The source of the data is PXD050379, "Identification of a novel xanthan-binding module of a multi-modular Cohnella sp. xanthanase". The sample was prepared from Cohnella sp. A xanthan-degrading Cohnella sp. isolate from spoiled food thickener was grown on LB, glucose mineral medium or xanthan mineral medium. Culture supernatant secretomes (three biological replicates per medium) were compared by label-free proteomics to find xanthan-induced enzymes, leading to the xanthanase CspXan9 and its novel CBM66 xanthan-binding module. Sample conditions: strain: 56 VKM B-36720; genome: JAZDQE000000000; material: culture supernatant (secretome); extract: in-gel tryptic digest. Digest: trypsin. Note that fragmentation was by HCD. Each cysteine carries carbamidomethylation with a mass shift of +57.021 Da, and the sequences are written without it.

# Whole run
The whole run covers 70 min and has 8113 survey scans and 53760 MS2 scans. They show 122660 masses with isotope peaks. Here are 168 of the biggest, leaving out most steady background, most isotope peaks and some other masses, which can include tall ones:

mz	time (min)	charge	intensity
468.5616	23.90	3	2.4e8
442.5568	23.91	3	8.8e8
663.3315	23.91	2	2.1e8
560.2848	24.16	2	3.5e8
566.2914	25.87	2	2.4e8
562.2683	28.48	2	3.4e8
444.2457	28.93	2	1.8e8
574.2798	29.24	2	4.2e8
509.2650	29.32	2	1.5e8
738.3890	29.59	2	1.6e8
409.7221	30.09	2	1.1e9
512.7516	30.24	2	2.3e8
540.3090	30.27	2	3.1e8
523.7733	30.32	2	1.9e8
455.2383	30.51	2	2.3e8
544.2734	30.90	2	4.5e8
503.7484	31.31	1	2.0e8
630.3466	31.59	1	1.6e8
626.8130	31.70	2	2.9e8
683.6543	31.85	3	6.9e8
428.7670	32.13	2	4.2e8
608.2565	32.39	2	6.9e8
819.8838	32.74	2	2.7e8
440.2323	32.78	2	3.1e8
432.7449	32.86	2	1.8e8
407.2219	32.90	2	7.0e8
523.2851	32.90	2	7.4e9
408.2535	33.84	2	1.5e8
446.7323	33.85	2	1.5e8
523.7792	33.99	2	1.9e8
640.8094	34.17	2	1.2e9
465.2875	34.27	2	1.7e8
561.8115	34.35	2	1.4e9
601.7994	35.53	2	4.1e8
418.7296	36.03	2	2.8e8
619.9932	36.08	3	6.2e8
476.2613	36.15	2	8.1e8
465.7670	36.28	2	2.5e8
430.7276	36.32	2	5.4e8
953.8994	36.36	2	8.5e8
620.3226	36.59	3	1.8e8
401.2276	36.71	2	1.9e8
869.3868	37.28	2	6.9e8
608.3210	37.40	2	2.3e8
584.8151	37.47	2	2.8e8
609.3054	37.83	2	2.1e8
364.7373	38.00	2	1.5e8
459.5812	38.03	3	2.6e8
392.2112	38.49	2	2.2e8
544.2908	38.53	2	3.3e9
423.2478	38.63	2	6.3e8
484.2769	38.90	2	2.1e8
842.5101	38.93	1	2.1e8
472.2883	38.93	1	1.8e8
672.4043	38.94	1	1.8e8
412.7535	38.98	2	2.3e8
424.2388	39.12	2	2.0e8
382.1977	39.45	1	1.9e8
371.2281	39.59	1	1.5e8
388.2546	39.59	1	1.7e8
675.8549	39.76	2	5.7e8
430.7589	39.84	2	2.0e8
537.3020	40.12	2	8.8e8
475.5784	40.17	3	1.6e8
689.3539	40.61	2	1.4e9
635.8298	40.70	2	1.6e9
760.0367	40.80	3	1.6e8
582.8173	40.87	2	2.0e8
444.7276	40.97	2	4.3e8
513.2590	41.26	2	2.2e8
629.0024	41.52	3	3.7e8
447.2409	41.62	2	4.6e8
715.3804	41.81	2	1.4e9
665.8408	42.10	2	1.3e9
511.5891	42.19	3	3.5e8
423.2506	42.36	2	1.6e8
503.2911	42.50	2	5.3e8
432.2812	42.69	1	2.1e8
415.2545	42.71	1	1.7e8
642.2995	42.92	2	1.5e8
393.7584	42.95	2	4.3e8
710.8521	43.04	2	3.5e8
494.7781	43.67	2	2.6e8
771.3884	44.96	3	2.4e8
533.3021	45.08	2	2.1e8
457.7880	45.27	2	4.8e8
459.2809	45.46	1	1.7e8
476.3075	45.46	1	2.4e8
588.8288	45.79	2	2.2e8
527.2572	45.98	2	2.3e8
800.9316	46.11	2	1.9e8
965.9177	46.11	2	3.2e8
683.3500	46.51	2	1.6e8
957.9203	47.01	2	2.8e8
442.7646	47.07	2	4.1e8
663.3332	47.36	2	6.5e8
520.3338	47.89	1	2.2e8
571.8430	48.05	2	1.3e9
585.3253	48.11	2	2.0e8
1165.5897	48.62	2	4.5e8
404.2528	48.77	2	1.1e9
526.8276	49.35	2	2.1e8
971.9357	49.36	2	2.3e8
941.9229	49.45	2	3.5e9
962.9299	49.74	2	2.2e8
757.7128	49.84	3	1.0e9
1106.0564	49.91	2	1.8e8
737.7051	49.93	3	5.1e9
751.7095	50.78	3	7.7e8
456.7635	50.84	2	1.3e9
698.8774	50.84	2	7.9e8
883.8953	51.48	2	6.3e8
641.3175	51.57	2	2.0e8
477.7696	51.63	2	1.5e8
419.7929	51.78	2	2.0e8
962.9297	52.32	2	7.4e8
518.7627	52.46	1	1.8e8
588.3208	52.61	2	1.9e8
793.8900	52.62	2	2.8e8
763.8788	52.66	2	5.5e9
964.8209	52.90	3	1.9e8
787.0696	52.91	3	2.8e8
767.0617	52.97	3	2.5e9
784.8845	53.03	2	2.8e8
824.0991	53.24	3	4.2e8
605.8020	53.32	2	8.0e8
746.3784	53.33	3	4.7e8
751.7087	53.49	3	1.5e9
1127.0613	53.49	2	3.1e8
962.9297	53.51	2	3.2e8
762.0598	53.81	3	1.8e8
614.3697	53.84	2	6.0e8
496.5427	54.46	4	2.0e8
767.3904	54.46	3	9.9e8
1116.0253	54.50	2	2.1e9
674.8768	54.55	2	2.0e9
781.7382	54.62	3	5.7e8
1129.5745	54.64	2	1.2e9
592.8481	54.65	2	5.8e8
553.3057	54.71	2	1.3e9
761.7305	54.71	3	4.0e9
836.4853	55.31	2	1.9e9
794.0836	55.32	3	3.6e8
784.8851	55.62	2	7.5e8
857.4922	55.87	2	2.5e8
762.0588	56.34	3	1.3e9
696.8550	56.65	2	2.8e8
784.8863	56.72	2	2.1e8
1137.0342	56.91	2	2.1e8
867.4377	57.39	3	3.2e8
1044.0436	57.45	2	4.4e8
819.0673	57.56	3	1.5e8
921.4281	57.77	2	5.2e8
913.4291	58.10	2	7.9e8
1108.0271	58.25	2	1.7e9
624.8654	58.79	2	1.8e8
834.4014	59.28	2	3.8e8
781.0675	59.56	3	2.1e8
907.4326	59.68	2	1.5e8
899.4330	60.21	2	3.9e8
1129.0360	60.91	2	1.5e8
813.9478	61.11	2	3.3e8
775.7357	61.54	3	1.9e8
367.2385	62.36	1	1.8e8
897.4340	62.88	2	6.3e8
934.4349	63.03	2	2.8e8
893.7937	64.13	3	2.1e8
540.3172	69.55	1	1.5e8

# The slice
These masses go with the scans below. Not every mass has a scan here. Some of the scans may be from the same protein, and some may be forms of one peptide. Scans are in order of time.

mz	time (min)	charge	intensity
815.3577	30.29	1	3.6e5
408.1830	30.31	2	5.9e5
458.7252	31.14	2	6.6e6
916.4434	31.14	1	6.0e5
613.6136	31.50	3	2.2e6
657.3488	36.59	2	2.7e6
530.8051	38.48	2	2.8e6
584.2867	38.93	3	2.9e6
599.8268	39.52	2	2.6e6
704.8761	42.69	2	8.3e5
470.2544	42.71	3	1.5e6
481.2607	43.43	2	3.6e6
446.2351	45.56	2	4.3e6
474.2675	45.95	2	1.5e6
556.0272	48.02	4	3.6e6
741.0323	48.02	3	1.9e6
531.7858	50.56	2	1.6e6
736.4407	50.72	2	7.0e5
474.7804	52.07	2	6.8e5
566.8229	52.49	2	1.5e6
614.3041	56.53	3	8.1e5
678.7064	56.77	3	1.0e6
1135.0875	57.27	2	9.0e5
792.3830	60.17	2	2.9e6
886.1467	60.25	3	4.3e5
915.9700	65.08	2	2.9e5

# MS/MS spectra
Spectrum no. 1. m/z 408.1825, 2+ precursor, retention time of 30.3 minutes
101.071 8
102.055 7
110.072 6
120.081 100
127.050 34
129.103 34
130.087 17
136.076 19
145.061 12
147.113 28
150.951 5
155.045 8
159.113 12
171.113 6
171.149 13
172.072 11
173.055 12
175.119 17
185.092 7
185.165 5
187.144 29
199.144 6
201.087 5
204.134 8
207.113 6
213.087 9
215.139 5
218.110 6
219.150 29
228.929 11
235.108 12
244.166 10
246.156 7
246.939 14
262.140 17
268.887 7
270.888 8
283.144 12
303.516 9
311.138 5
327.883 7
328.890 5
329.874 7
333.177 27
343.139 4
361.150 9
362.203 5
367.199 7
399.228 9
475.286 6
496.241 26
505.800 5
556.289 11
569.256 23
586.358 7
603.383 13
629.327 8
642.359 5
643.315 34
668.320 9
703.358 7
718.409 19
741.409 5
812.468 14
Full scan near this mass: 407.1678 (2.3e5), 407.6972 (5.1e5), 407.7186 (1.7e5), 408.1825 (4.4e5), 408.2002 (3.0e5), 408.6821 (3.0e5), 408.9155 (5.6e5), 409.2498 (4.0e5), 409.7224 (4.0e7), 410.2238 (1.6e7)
Interpreted peaks: 147.113: y1 +K; 262.140: y2 +D; 333.177: y3 +A; 496.241: y4 +Y; 643.315: y5 +F; 173.055: b2 +GD; 129.103: y1-H2O; 130.087: y1-NH3; 155.045: b2-H2O; 145.061: a2; 120.081: F immonium; 136.076: Y immonium
First choice: GDFYADK
Assignment confidence: 0.85
Runners-up: n/a
From: Stalk domain-containing protein (KB449_04780, A0ABT6TEI7, Cohnella hashimotonis)

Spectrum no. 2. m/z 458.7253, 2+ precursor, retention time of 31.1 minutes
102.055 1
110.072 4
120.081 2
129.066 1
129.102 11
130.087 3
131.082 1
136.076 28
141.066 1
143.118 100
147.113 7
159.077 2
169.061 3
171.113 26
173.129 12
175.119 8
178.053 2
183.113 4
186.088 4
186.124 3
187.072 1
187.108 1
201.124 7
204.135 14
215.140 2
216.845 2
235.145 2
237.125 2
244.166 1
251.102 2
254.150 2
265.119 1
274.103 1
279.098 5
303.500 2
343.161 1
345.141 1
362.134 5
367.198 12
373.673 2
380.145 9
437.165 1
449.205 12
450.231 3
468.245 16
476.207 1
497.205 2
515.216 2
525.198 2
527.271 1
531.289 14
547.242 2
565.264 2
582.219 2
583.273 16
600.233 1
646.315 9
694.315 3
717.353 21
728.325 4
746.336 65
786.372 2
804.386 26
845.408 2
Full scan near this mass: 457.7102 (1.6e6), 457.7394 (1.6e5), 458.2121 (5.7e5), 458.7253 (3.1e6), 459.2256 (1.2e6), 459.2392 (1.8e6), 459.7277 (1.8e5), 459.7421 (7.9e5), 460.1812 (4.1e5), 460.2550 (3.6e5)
Interpreted peaks: 147.113: y1 +K; 204.135: y2 +G; 367.198: y3 +Y; 468.245: y4 +T; 583.273: y5 +D; 746.336: y6 +Y; 373.673: y6(2+); 845.408: y7 +V; 171.113: b2 +AV; 449.205: b4 +YD; 129.102: y1-H2O; 130.087: y1-NH3; 186.124: y2-H2O; 187.108: y2-NH3; 450.231: y4-H2O; 565.264: y5-H2O; 728.325: y6-H2O; 143.118: a2; 237.125: TY-CO internal; 251.102: YD-CO internal; 265.119: TY internal; 279.098: YD internal; 362.134: YDT-H2O internal; 380.145: YDT internal; 437.165: DTYG internal; 136.076: Y immonium
First choice: AVYDTYGK
Assignment confidence: 0.99
Runners-up: n/a
From: Oligopeptidase F (pepF, A0ABT6TJ53, Cohnella hashimotonis)

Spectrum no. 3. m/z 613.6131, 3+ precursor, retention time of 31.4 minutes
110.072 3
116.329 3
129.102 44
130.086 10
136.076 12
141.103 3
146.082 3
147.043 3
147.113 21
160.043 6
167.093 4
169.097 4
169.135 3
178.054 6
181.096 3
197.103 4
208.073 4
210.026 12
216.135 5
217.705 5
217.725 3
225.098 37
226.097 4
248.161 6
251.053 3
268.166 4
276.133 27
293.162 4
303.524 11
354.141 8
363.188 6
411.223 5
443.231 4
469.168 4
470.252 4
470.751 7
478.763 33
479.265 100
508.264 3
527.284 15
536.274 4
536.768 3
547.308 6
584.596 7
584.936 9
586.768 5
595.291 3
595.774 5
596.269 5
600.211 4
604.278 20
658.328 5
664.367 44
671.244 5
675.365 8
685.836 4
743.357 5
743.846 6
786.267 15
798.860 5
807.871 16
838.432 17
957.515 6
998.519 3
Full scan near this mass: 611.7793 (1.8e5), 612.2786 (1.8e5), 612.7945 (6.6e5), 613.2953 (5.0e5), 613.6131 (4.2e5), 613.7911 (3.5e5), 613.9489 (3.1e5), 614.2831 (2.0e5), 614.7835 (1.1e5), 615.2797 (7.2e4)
Interpreted peaks: 147.113: y1 +K; 363.188: y3 +SE; 547.308: y5 +AL; 675.365: y6 +Q; 838.432: y7 +Y; 527.284: y9(2+) +SK; 685.836: y12(2+) +MAD; 743.357: y13(2+) +D; 807.871: y14(2+) +E; 225.098: b2 +SH; 354.141: b3 +E; 469.168: b4 +D; 600.211: b5 +M; 671.244: b6 +A; 786.267: b7 +D; 129.102: y1-H2O; 130.086: y1-NH3; 798.860: y14-H2O(2+); 197.103: a2; 110.072: H immonium; 136.076: Y immonium
First choice: SHEDMADSKYQALSEK
Assignment confidence: 0.99
Runners-up: n/a
From: Oligopeptidase F (pepF, A0ABT6TJ53, Cohnella hashimotonis)

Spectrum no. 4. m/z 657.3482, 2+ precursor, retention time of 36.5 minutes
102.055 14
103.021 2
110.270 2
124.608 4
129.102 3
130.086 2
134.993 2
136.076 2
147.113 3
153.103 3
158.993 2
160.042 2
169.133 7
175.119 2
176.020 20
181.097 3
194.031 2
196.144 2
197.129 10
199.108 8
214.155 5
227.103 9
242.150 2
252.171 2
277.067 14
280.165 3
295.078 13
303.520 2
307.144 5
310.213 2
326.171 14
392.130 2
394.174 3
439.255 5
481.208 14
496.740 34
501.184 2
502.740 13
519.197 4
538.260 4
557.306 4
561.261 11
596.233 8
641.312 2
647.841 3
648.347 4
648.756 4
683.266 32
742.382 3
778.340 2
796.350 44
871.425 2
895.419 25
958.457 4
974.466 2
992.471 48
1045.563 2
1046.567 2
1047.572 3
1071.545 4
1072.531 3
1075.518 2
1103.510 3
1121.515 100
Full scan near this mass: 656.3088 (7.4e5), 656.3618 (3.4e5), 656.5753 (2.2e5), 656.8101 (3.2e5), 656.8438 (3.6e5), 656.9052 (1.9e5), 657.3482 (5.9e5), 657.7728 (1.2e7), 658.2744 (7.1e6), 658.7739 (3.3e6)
Interpreted peaks: 175.119: y1 +R; 557.306: y5; 742.382: y7 +GQ; 871.425: y8 +E; 958.457: y9 +S; 1071.545: y10 +L; 242.150: b2 +QI; 214.155: a2; 647.841: p-H2O(2+); 102.055: E immonium; 648.347: p-H2O(2+) 13C
First choice: QILSEGQPAVDR selected as M+1
Assignment confidence: 0.60
Runners-up: n/a
From: Oligopeptidase F (pepF, A0ABT6TJ53, Cohnella hashimotonis), if the peptide is right

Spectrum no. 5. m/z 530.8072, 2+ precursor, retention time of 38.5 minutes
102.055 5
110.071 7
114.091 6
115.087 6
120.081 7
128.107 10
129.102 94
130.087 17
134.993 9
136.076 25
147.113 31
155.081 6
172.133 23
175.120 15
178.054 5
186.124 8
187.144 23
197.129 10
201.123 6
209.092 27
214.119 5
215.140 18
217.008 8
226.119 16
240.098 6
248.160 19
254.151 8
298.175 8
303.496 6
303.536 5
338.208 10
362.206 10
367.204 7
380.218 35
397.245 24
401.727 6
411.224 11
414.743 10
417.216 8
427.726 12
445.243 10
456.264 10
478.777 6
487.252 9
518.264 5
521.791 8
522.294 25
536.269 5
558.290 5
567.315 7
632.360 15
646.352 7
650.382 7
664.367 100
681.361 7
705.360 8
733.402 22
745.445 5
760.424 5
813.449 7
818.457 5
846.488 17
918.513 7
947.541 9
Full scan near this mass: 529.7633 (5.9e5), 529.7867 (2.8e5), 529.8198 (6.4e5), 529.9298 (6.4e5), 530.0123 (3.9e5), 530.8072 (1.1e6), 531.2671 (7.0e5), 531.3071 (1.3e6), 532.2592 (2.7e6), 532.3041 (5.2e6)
Interpreted peaks: -
First choice: none found

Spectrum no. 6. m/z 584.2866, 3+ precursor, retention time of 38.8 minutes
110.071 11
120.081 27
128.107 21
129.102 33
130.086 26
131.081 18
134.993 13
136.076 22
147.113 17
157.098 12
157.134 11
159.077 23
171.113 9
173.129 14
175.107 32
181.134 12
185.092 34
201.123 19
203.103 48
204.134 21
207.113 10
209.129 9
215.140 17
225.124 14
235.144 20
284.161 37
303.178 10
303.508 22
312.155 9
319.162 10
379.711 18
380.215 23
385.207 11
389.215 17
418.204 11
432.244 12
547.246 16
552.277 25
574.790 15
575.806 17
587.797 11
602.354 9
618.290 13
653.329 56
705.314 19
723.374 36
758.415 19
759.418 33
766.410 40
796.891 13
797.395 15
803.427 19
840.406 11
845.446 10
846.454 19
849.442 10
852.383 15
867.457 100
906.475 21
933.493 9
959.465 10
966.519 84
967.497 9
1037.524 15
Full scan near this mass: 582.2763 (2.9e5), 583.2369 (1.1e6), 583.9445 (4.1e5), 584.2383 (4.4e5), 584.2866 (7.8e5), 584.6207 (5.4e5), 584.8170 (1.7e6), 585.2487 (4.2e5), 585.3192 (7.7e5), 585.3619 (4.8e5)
Interpreted peaks: 147.113: y1 +K; 312.155: y5(2+); 203.103: b2 +TT; 303.178: b5(2+) +VFR; 129.102: y1-H2O; 130.086: y1-NH3; 185.092: b2-H2O; 284.161: b3-H2O; 175.107: a2; 120.081: F immonium
First choice: TTVFRQTM[Oxidation]FAEFEK
Assignment confidence: 0.65
Runners-up: n/a
From: Oligopeptidase F (pepF, A0ABT6TJ53, Cohnella hashimotonis), if the peptide is right

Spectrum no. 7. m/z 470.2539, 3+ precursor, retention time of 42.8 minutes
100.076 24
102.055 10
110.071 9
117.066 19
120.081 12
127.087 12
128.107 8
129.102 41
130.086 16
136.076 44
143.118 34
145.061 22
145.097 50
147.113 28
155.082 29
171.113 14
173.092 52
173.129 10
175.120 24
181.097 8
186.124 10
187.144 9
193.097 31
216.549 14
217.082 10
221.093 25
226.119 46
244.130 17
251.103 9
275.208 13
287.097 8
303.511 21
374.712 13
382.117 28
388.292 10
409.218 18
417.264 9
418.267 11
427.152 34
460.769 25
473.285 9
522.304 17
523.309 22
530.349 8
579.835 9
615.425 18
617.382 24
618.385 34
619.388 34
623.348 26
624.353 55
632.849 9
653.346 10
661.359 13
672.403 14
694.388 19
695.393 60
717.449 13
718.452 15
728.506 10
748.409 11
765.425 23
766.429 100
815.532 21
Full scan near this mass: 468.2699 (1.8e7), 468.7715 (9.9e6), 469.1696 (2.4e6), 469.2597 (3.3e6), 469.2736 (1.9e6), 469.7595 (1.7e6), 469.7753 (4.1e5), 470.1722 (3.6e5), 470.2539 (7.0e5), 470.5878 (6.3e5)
Interpreted peaks: 147.113: y1 +K; 275.208: y2 +K; 388.292: y3 +L; 615.425: y5 +NI; 728.506: y6 +I; 815.532: y7 +S; 632.849: y11(2+); 661.359: y12(2+) +G; 145.061: b2 +SG; 129.102: y1-H2O; 130.086: y1-NH3; 117.066: a2; 136.076: Y immonium
First choice: SGGNDYSINILKK
Assignment confidence: 0.99
Runners-up: n/a
From: Oligopeptidase F (pepF, A0ABT6TJ53, Cohnella hashimotonis)
Apparently also in the isolation window: ATAATLFSR (2+), giving 173.092: b2; 175.120: y1; 244.130: b3; 409.218: y3; 522.304: y4; 623.348: y5; 694.388: y6; 765.425: y7

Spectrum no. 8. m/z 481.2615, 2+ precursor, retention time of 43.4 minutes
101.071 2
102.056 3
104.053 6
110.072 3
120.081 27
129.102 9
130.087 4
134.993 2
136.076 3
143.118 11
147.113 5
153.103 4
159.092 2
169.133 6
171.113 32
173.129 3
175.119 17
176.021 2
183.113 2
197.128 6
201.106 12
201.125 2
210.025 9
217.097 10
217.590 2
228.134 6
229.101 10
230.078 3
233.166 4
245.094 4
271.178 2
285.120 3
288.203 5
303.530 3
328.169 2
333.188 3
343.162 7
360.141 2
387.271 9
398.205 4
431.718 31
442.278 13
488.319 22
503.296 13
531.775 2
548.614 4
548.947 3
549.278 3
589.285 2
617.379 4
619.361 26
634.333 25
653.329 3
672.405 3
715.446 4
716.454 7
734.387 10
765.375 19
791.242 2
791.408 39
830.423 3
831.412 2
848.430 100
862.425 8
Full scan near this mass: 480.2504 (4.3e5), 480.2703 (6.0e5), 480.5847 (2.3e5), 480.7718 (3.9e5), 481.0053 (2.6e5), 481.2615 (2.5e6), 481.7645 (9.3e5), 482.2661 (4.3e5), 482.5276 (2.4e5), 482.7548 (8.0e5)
Interpreted peaks: -
First choice: unassigned

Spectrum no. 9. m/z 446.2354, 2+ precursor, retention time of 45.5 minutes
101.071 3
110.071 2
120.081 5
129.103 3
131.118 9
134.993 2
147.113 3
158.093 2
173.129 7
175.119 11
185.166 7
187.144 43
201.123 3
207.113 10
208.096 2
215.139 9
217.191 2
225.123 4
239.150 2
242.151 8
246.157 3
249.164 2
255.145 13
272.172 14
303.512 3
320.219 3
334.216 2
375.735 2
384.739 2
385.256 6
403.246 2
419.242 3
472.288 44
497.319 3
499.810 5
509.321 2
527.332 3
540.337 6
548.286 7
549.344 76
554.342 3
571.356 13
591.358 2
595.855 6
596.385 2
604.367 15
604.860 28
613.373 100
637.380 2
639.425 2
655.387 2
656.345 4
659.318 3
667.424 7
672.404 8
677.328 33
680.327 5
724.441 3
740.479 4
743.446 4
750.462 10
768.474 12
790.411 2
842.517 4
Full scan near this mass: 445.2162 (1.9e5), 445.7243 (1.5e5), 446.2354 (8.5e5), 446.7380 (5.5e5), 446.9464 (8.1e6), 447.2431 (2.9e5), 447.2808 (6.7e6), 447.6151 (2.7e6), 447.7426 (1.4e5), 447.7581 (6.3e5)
Interpreted peaks: 175.119: y1 +R; 419.242: y3 +ML; 548.286: y4 +E; 677.328: y5 +E; 790.411: y6 +L; 215.139: b2 +TL; 158.093: y1-NH3; 659.318: y5-H2O; 187.144: a2
First choice: TLEEMLR
Assignment confidence: 0.98
Runners-up: n/a
From: Oligopeptidase F (pepF, A0ABT6TJ53, Cohnella hashimotonis)

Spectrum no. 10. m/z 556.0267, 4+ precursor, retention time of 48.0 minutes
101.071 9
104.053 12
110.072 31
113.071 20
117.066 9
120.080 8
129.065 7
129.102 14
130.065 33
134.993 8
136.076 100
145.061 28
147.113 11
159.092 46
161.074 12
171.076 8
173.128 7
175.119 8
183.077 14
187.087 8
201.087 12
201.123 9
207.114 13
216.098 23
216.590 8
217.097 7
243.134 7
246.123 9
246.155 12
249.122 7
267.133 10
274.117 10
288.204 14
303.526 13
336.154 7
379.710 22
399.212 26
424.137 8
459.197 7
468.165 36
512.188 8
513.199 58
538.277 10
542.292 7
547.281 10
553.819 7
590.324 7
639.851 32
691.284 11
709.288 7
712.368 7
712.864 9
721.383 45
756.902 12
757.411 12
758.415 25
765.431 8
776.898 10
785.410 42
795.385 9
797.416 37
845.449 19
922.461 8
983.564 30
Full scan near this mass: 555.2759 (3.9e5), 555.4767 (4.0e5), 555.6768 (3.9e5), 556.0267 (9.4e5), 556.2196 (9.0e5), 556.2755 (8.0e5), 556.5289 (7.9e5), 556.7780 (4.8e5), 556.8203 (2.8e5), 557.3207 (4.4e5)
Interpreted peaks: 147.113: y1 +K; 983.564: y8; 639.851: y11(2+) +GTH; 721.383: y12(2+) +Y; 756.902: y13(2+) +A; 785.410: y14(2+) +G; 145.061: b2 +SG; 216.098: b3 +A; 709.288: b7; 129.102: y1-H2O; 712.864: y12-NH3(2+); 776.898: y14-NH3(2+); 691.284: b7-H2O; 117.066: a2; 101.071: GA-CO internal; 129.065: GA internal; 246.123: SW-CO internal; 274.117: SW internal; 459.197: YGTH internal; 110.072: H immonium; 136.076: Y immonium; 159.092: W immonium; 757.411: y13(2+) 13C
First choice: SGAYSWGAYGTHPYVLLNHK
Assignment confidence: 0.90
Runners-up: n/a
From: Oligopeptidase F (pepF, A0ABT6TJ53, Cohnella hashimotonis)

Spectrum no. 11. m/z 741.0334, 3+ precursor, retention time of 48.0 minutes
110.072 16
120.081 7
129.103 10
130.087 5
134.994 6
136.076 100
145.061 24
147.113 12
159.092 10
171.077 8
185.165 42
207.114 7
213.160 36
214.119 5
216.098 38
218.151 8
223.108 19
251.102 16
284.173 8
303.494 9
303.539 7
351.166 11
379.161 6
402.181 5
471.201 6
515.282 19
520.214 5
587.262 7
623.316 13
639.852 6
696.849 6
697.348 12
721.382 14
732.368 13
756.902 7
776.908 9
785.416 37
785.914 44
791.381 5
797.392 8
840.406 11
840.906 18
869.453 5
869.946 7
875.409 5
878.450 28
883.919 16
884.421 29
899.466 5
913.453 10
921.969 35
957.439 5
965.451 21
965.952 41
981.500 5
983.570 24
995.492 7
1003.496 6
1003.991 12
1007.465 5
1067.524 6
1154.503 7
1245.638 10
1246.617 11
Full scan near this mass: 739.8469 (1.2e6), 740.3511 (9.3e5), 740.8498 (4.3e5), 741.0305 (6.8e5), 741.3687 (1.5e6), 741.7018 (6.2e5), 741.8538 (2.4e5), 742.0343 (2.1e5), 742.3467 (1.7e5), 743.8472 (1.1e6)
The same neutral mass as scan 10, in a different charge state and at about the same time. The peaks in common include scan 10's b2, b3, y1, y8, y11(2+), y12(2+), y13(2+) and y14(2+).
Interpreted peaks: 147.113: y1 +K; 284.173: y2 +H; 983.570: y8; 639.852: y11(2+) +GTH; 721.382: y12(2+) +Y; 756.902: y13(2+) +A; 785.416: y14(2+) +G; 878.450: y15(2+) +W; 921.969: y16(2+) +S; 1003.496: y17(2+) +Y; 1067.524: y19(2+) +GA; 145.061: b2 +SG; 216.098: b3 +A; 379.161: b4 +Y; 129.103: y1-H2O; 130.087: y1-NH3; 869.453: y15-H2O(2+); 869.946: y15-NH3(2+); 913.453: y16-NH3(2+); 351.166: a4; 185.165: VL-CO internal; 213.160: VL internal; 223.108: YS-CO internal; 251.102: YS internal; 402.181: SWGA internal; 110.072: H immonium; 136.076: Y immonium; 159.092: W immonium; 785.914: y14(2+) 13C; 1003.991: y17(2+) 13C
First choice: SGAYSWGAYGTHPYVLLNHK
Assignment confidence: 0.99
Runners-up: n/a
From: Oligopeptidase F (pepF, A0ABT6TJ53, Cohnella hashimotonis)

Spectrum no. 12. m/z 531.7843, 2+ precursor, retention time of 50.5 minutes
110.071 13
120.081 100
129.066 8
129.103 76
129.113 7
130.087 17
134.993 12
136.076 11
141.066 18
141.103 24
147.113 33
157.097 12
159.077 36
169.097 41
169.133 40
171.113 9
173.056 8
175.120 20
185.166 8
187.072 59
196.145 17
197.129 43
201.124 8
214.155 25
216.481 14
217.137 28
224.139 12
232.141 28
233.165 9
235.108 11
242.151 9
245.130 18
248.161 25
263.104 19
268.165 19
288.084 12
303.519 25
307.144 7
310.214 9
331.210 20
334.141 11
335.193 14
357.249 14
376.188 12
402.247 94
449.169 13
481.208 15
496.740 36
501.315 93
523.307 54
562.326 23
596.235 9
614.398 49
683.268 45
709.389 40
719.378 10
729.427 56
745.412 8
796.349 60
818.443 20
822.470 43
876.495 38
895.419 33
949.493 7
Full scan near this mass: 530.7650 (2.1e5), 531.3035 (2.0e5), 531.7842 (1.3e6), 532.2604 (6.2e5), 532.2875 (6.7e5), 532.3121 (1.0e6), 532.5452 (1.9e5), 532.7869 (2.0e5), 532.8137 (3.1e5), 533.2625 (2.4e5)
Interpreted peaks: 175.120: y1 +R; 232.141: y2 +G; 331.210: y3 +V; 402.247: y4 +A; 501.315: y5 +V; 614.398: y6 +L; 729.427: y7 +D; 876.495: y8 +F; 187.072: b2 +GE; 334.141: b3 +F; 449.169: b4 +D; 159.077: a2; 376.188: FDL internal; 120.081: F immonium; 129.113: R immonium
First choice: GEFDLVAVGR
Assignment confidence: 0.99
Runners-up: n/a
From: NADH:flavin oxidoreductase (KB449_33880, A0ABT6TT03, Cohnella hashimotonis)

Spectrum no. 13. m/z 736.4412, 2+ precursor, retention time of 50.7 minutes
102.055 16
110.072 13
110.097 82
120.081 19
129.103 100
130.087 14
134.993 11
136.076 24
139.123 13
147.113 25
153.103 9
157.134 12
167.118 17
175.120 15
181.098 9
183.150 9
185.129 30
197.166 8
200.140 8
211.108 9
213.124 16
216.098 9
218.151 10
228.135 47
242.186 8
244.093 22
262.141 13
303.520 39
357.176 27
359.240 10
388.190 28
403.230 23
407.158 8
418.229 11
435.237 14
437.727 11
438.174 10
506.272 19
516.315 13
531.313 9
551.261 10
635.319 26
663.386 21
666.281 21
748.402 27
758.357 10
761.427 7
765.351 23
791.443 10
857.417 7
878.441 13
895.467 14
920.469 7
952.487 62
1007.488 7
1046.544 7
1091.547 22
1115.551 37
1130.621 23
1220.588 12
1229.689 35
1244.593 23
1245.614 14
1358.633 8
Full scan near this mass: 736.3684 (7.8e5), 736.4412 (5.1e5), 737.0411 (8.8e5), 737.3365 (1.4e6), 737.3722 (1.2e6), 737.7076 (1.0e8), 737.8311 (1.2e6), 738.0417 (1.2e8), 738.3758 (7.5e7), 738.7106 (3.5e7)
Interpreted peaks: -
First choice: no confident match

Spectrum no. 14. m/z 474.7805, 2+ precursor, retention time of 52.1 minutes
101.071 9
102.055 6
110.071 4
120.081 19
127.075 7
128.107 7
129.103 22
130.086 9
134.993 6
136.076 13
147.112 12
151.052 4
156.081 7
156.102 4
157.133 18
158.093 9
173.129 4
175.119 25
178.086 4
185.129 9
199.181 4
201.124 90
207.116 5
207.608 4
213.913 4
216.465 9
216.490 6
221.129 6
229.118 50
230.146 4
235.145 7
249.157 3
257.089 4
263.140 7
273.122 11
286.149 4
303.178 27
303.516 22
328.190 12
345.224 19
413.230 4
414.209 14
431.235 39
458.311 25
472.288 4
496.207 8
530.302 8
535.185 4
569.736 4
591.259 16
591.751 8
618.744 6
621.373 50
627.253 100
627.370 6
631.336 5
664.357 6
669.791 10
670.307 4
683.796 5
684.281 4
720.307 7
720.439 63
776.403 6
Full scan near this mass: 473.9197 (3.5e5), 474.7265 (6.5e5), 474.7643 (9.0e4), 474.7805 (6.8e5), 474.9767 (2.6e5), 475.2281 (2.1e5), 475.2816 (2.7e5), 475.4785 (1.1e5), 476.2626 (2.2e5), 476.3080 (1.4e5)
Interpreted peaks: -
First choice: not identified

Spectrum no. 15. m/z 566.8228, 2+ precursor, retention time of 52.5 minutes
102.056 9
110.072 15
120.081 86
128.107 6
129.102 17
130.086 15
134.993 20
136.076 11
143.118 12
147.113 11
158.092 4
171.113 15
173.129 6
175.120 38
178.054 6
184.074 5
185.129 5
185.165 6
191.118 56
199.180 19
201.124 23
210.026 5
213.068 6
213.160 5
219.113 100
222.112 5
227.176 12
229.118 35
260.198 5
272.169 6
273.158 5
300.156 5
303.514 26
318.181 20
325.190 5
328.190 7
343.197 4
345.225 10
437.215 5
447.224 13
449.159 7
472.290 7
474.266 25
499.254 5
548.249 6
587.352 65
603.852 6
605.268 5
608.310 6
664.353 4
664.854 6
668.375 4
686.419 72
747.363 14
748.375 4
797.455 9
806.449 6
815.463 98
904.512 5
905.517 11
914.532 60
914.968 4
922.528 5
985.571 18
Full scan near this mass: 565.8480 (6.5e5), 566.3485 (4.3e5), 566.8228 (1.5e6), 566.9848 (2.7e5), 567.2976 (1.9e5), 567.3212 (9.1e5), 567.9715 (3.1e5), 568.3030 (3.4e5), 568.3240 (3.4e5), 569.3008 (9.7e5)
Interpreted peaks: 175.120: y1 +R; 345.225: y3 +AV; 474.266: y4 +E; 587.352: y5 +I; 686.419: y6 +V; 815.463: y7 +E; 914.532: y8 +V; 985.571: y9 +A; 219.113: b2 +FA; 318.181: b3 +V; 447.224: b4 +E; 158.092: y1-NH3; 797.455: y7-H2O; 191.118: a2; 143.118: AV-CO internal; 171.113: AV internal; 185.165: VI-CO internal; 201.124: VE-CO internal; 213.160: VI internal; 229.118: VE internal; 300.156: AVE internal; 102.056: E immonium; 120.081: F immonium
First choice: FAVEVIEAVR
Assignment confidence: 0.99
Runners-up: n/a
From: NADH:flavin oxidoreductase (KB449_33880, A0ABT6TT03, Cohnella hashimotonis)

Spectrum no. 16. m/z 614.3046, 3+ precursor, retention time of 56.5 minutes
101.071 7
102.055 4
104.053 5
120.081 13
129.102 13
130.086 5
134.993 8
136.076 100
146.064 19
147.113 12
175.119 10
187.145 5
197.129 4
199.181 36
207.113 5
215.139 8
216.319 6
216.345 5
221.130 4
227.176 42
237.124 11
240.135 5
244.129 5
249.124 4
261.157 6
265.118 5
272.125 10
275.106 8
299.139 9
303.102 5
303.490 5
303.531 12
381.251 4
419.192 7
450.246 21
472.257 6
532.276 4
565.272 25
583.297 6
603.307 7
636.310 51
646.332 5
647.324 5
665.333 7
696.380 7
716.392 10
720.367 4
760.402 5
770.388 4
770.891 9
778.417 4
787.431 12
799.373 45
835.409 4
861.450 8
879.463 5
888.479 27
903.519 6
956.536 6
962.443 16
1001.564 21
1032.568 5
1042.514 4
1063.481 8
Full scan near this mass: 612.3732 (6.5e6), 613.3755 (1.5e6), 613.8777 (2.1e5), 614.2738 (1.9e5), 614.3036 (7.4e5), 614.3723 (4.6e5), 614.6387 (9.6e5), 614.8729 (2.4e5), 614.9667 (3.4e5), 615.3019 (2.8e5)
Interpreted peaks: 175.119: y1 +R; 450.246: y3 +QF; 565.272: y4 +D; 636.310: y5 +A; 799.373: y6 +Y; 962.443: y7 +Y; 1063.481: y8 +T; 665.333: b5; 778.417: b6 +L; 879.463: b7 +T; 240.135: b2-H2O; 647.324: b5-H2O; 760.402: b6-H2O; 861.450: b7-H2O; 102.055: a1; 187.145: LT-CO internal; 197.129: LT-H2O internal; 199.181: LL-CO internal; 215.139: LT internal; 227.176: LL internal; 237.124: TY-CO internal; 265.118: TY internal; 101.071: Q immonium; 104.053: M immonium; 120.081: F immonium; 136.076: Y immonium
First choice: EKMYLLTYYADQFR
Assignment confidence: 0.99
Runners-up: n/a
From: Oligopeptidase F (pepF, A0ABT6TJ53, Cohnella hashimotonis)

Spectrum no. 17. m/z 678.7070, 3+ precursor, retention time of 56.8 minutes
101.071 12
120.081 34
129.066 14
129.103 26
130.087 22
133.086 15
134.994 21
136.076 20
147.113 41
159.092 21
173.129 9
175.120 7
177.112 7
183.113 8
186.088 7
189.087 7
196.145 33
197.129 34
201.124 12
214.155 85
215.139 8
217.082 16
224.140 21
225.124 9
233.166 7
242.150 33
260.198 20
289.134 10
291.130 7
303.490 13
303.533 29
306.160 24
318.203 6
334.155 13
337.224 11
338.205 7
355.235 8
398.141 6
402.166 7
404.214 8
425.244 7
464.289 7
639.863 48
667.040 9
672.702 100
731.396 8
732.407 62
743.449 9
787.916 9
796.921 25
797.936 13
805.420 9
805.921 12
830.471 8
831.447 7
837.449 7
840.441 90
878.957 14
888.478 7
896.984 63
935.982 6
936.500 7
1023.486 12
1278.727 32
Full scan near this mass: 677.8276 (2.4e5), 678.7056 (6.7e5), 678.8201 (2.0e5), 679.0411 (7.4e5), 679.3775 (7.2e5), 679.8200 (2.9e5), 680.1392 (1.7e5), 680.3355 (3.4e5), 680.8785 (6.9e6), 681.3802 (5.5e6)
Interpreted peaks: 147.113: y1 +K; 260.198: y2 +L; 464.289: y4 +GF; 1278.727: y11; 639.863: y11(2+); 732.407: y13(2+) +GQ; 796.921: y14(2+) +E; 840.441: y15(2+) +S; 896.984: y16(2+) +L; 242.150: b2 +QI; 355.235: b3 +L; 129.103: y1-H2O; 130.087: y1-NH3; 787.916: y14-H2O(2+); 831.447: y15-H2O(2+); 888.478: y16-NH3(2+); 224.140: b2-H2O; 225.124: b2-NH3; 337.224: b3-H2O; 338.205: b3-NH3; 425.244: b4-NH3; 805.420: b15-H2O(2+); 805.921: b15-NH3(2+); 878.957: b16-H2O(2+); 935.982: b17-NH3(2+); 101.071: a1; 214.155: a2; 672.702: p-H2O(3+); 173.129: LS-CO internal; 183.113: LS-H2O internal; 186.088: GQ internal; 189.087: SE-CO internal; 201.124: LS internal; 217.082: SE internal; 402.166: SEGQ internal; 120.081: F immonium; 136.076: Y immonium
First choice: QILSEGQPAVDRYLGFLK
Assignment confidence: 0.90
Runners-up: n/a
From: Oligopeptidase F (pepF, A0ABT6TJ53, Cohnella hashimotonis)

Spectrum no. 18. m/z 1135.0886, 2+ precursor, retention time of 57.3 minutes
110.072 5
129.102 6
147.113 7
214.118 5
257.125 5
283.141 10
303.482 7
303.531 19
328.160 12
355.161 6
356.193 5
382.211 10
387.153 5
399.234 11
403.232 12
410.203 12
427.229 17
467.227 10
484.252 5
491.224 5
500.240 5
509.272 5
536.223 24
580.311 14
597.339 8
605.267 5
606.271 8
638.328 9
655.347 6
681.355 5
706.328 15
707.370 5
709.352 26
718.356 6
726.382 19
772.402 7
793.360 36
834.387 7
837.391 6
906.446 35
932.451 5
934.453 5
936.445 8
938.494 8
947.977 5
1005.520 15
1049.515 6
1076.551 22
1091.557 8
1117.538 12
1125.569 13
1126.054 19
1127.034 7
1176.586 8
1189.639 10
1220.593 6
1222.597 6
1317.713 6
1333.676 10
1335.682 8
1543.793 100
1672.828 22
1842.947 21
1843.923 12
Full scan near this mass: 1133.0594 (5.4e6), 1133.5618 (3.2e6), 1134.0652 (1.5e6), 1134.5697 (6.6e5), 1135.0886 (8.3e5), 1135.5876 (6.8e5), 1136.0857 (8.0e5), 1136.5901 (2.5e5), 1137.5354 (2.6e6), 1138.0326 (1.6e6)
Interpreted peaks: 536.223: y5; 706.328: y7 +GI; 793.360: y8 +S; 906.446: y9 +I; 1005.520: y10 +V; 1076.551: y11 +A; 1189.639: y12 +L; 1317.713: y13 +Q; 1543.793: y15 +PE; 772.402: y15(2+); 1672.828: y16 +E; 1842.947: y18 +GL; 214.118: b3 +AAA; 328.160: b4 +N; 427.229: b5 +V; 484.252: b6 +G; 597.339: b7 +L; 726.382: b8 +E; 410.203: b5-NH3; 467.227: b6-NH3; 580.311: b7-NH3; 709.352: b8-NH3; 934.453: b10-H2O; 1176.586: b12-NH3; 399.234: a5; 257.125: AAN internal; 355.161: PEQ internal; 356.193: AANV internal
First choice: AAANVGLEPEQLAVISGIGCSGR
Assignment confidence: 0.99
Runners-up: n/a
From: 2-oxoglutarate ferredoxin oxidoreductase subunit beta (DFP98_103334, A0A3D9KJB5, Cohnella phaseoli)

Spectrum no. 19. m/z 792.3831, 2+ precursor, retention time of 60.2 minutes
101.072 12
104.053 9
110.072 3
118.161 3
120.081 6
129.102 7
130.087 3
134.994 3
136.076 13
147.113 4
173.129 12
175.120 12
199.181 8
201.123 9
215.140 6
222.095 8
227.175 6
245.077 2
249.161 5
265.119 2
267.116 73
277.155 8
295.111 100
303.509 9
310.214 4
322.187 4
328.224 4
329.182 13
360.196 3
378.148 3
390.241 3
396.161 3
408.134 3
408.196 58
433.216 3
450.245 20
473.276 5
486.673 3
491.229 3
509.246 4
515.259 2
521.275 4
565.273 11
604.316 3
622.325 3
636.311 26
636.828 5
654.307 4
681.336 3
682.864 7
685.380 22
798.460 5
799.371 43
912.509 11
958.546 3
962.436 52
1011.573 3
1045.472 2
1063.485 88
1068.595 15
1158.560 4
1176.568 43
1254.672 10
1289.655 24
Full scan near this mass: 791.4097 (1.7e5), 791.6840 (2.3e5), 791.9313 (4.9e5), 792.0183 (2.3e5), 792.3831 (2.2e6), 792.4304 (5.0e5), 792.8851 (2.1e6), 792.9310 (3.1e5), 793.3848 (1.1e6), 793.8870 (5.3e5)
Against scan 16, the neutral mass is about 257.14 Da lighter. Recurring here: scan 16's y1, y3, y4, y5, y6, y7 and y8. Moved by the same mass: scan 16's b5 to 408.196 (b3 here), b6 to 521.275 (b4 here), b7 to 622.325 (b5 here).
Interpreted peaks: 175.120: y1 +R; 322.187: y2 +F; 450.245: y3 +Q; 565.273: y4 +D; 636.311: y5 +A; 799.371: y6 +Y; 962.436: y7 +Y; 1063.485: y8 +T; 1176.568: y9 +L; 1289.655: y10 +L; 295.111: b2 +MY; 408.196: b3 +L; 521.275: b4 +L; 622.325: b5 +T; 433.216: y3-NH3; 1045.472: y8-H2O; 1158.560: y9-H2O; 604.316: b5-H2O; 267.116: a2; 199.181: LL-CO internal; 215.140: LT internal; 227.175: LL internal; 249.161: YL-CO internal; 265.119: TY internal; 277.155: YL internal; 310.214: LLT-H2O internal; 328.224: LLT internal; 390.241: YLL internal; 101.072: Q immonium; 104.053: M immonium; 120.081: F immonium; 136.076: Y immonium
First choice: MYLLTYYADQFR
Assignment confidence: 0.99
Runners-up: n/a
From: Oligopeptidase F (pepF, A0ABT6TJ53, Cohnella hashimotonis)

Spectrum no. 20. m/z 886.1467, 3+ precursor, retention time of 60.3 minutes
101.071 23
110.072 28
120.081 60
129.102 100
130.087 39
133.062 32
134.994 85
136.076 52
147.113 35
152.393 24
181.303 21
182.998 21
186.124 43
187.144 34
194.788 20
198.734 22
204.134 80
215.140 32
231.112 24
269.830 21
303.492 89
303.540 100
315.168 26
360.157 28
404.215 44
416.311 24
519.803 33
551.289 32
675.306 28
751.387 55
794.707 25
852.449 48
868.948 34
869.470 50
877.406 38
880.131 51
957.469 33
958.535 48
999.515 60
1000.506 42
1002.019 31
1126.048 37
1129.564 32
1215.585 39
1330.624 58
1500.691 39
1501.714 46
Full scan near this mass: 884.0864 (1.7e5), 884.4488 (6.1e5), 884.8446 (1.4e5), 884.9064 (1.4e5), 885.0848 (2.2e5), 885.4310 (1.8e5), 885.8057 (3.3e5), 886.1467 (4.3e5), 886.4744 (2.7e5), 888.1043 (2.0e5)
Interpreted peaks: 147.113: y1 +K; 204.134: y2 +G; 404.215: y4 +AE; 551.289: y5 +F; 751.387: y7 +SL; 852.449: y8 +T; 999.515: y9 +F; 1215.585: y11 +SE; 1330.624: y12 +D; 215.140: b2 +LT; 129.102: y1-H2O; 130.087: y1-NH3; 186.124: y2-H2O; 315.168: y3-H2O; 519.803: b11-NH3(2+); 187.144: a2; 120.081: F immonium
First choice: LTGKPTITVGSVGLDSEFTSLFAEGK selected as M+2
Assignment confidence: 0.90
Runners-up: n/a
From: NADH:flavin oxidoreductase (KB449_33880, A0ABT6TT03, Cohnella hashimotonis)

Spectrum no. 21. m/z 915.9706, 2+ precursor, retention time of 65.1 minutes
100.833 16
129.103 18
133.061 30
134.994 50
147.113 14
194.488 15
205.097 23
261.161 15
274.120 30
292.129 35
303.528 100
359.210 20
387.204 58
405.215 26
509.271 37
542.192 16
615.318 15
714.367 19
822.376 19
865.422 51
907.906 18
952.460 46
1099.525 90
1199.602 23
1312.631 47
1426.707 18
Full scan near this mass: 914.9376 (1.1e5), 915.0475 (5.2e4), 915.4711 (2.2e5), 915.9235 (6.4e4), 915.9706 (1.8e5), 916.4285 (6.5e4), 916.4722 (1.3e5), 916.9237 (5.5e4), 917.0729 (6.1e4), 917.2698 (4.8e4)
Interpreted peaks: 147.113: y1 +K; 261.161: y2 +N; 509.271: y4 +TF; 865.422: y7 +PCV; 952.460: y8 +S; 1099.525: y9 +F; 1312.631: y11 +NV; 205.097: b2 +GF; 292.129: b3 +S; 405.215: b4 +L; 129.103: y1-H2O; 274.120: b3-H2O; 387.204: b4-H2O; 615.318: b6-NH3
First choice: GFSLINVFSPCVTFNK selected as M+1
Assignment confidence: 0.99
Runners-up: n/a
From: 2-oxoglutarate ferredoxin oxidoreductase subunit beta (DFP98_103334, A0A3D9KJB5, Cohnella phaseoli)

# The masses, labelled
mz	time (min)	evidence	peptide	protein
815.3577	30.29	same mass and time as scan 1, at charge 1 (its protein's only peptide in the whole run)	GDFYADK	Stalk domain-containing protein (A0ABT6TEI7) (rests on one peptide)
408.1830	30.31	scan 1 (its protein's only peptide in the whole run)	GDFYADK	Stalk domain-containing protein (A0ABT6TEI7) (rests on one peptide)
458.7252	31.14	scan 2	AVYDTYGK	pepF
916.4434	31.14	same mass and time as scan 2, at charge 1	AVYDTYGK	pepF
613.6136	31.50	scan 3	SHEDMADSKYQALSEK	pepF
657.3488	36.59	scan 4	QILSEGQPAVDR selected as M+1 (uncertain)	pepF, if the peptide is right
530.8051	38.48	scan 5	unassigned	-
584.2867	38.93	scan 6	TTVFRQTM[Oxidation]FAEFEK (uncertain)	pepF, if the peptide is right
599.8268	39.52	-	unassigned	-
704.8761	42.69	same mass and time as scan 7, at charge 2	SGGNDYSINILKK	pepF
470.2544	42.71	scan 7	SGGNDYSINILKK	pepF
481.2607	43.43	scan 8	unassigned	-
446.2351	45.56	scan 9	TLEEMLR	pepF
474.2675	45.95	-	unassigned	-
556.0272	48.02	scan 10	SGAYSWGAYGTHPYVLLNHK	pepF
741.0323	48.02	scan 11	SGAYSWGAYGTHPYVLLNHK	pepF
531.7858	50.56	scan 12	GEFDLVAVGR	NADH:flavin oxidoreductase (A0ABT6TT03)
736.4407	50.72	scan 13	unassigned	-
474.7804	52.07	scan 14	unassigned	-
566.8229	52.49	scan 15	FAVEVIEAVR	NADH:flavin oxidoreductase (A0ABT6TT03)
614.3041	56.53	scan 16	EKMYLLTYYADQFR	pepF
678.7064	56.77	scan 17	QILSEGQPAVDRYLGFLK	pepF
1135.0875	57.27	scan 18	AAANVGLEPEQLAVISGIGCSGR	2-oxoglutarate ferredoxin oxidoreductase subunit beta (A0A3D9KJB5)
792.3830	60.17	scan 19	MYLLTYYADQFR	pepF
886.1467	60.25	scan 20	LTGKPTITVGSVGLDSEFTSLFAEGK selected as M+2	NADH:flavin oxidoreductase (A0ABT6TT03)
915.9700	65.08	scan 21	GFSLINVFSPCVTFNK selected as M+1	2-oxoglutarate ferredoxin oxidoreductase subunit beta (A0A3D9KJB5)

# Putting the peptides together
- Scans 2, 3, 7, 9, 10, 11, 16, 17 and 19: 8 peptides of Oligopeptidase F (pepF, A0ABT6TJ53, Cohnella hashimotonis). These scans cover residues 80-95, 138-144, 218-225, 358-377, 439-452 and 537-567 of its 598 residues. Scans 4 and 6 may belong here too.
- Scans 12, 15 and 20: 3 peptides of NADH:flavin oxidoreductase (KB449_33880, A0ABT6TT03, Cohnella hashimotonis). These scans cover residues 205-214, 287-312 and 329-338 of its 370 residues.
- Scans 18 and 21: 2 peptides of 2-oxoglutarate ferredoxin oxidoreductase subunit beta (DFP98_103334, A0A3D9KJB5, Cohnella phaseoli). These scans cover residues 31-53 and 189-204 of its 288 residues.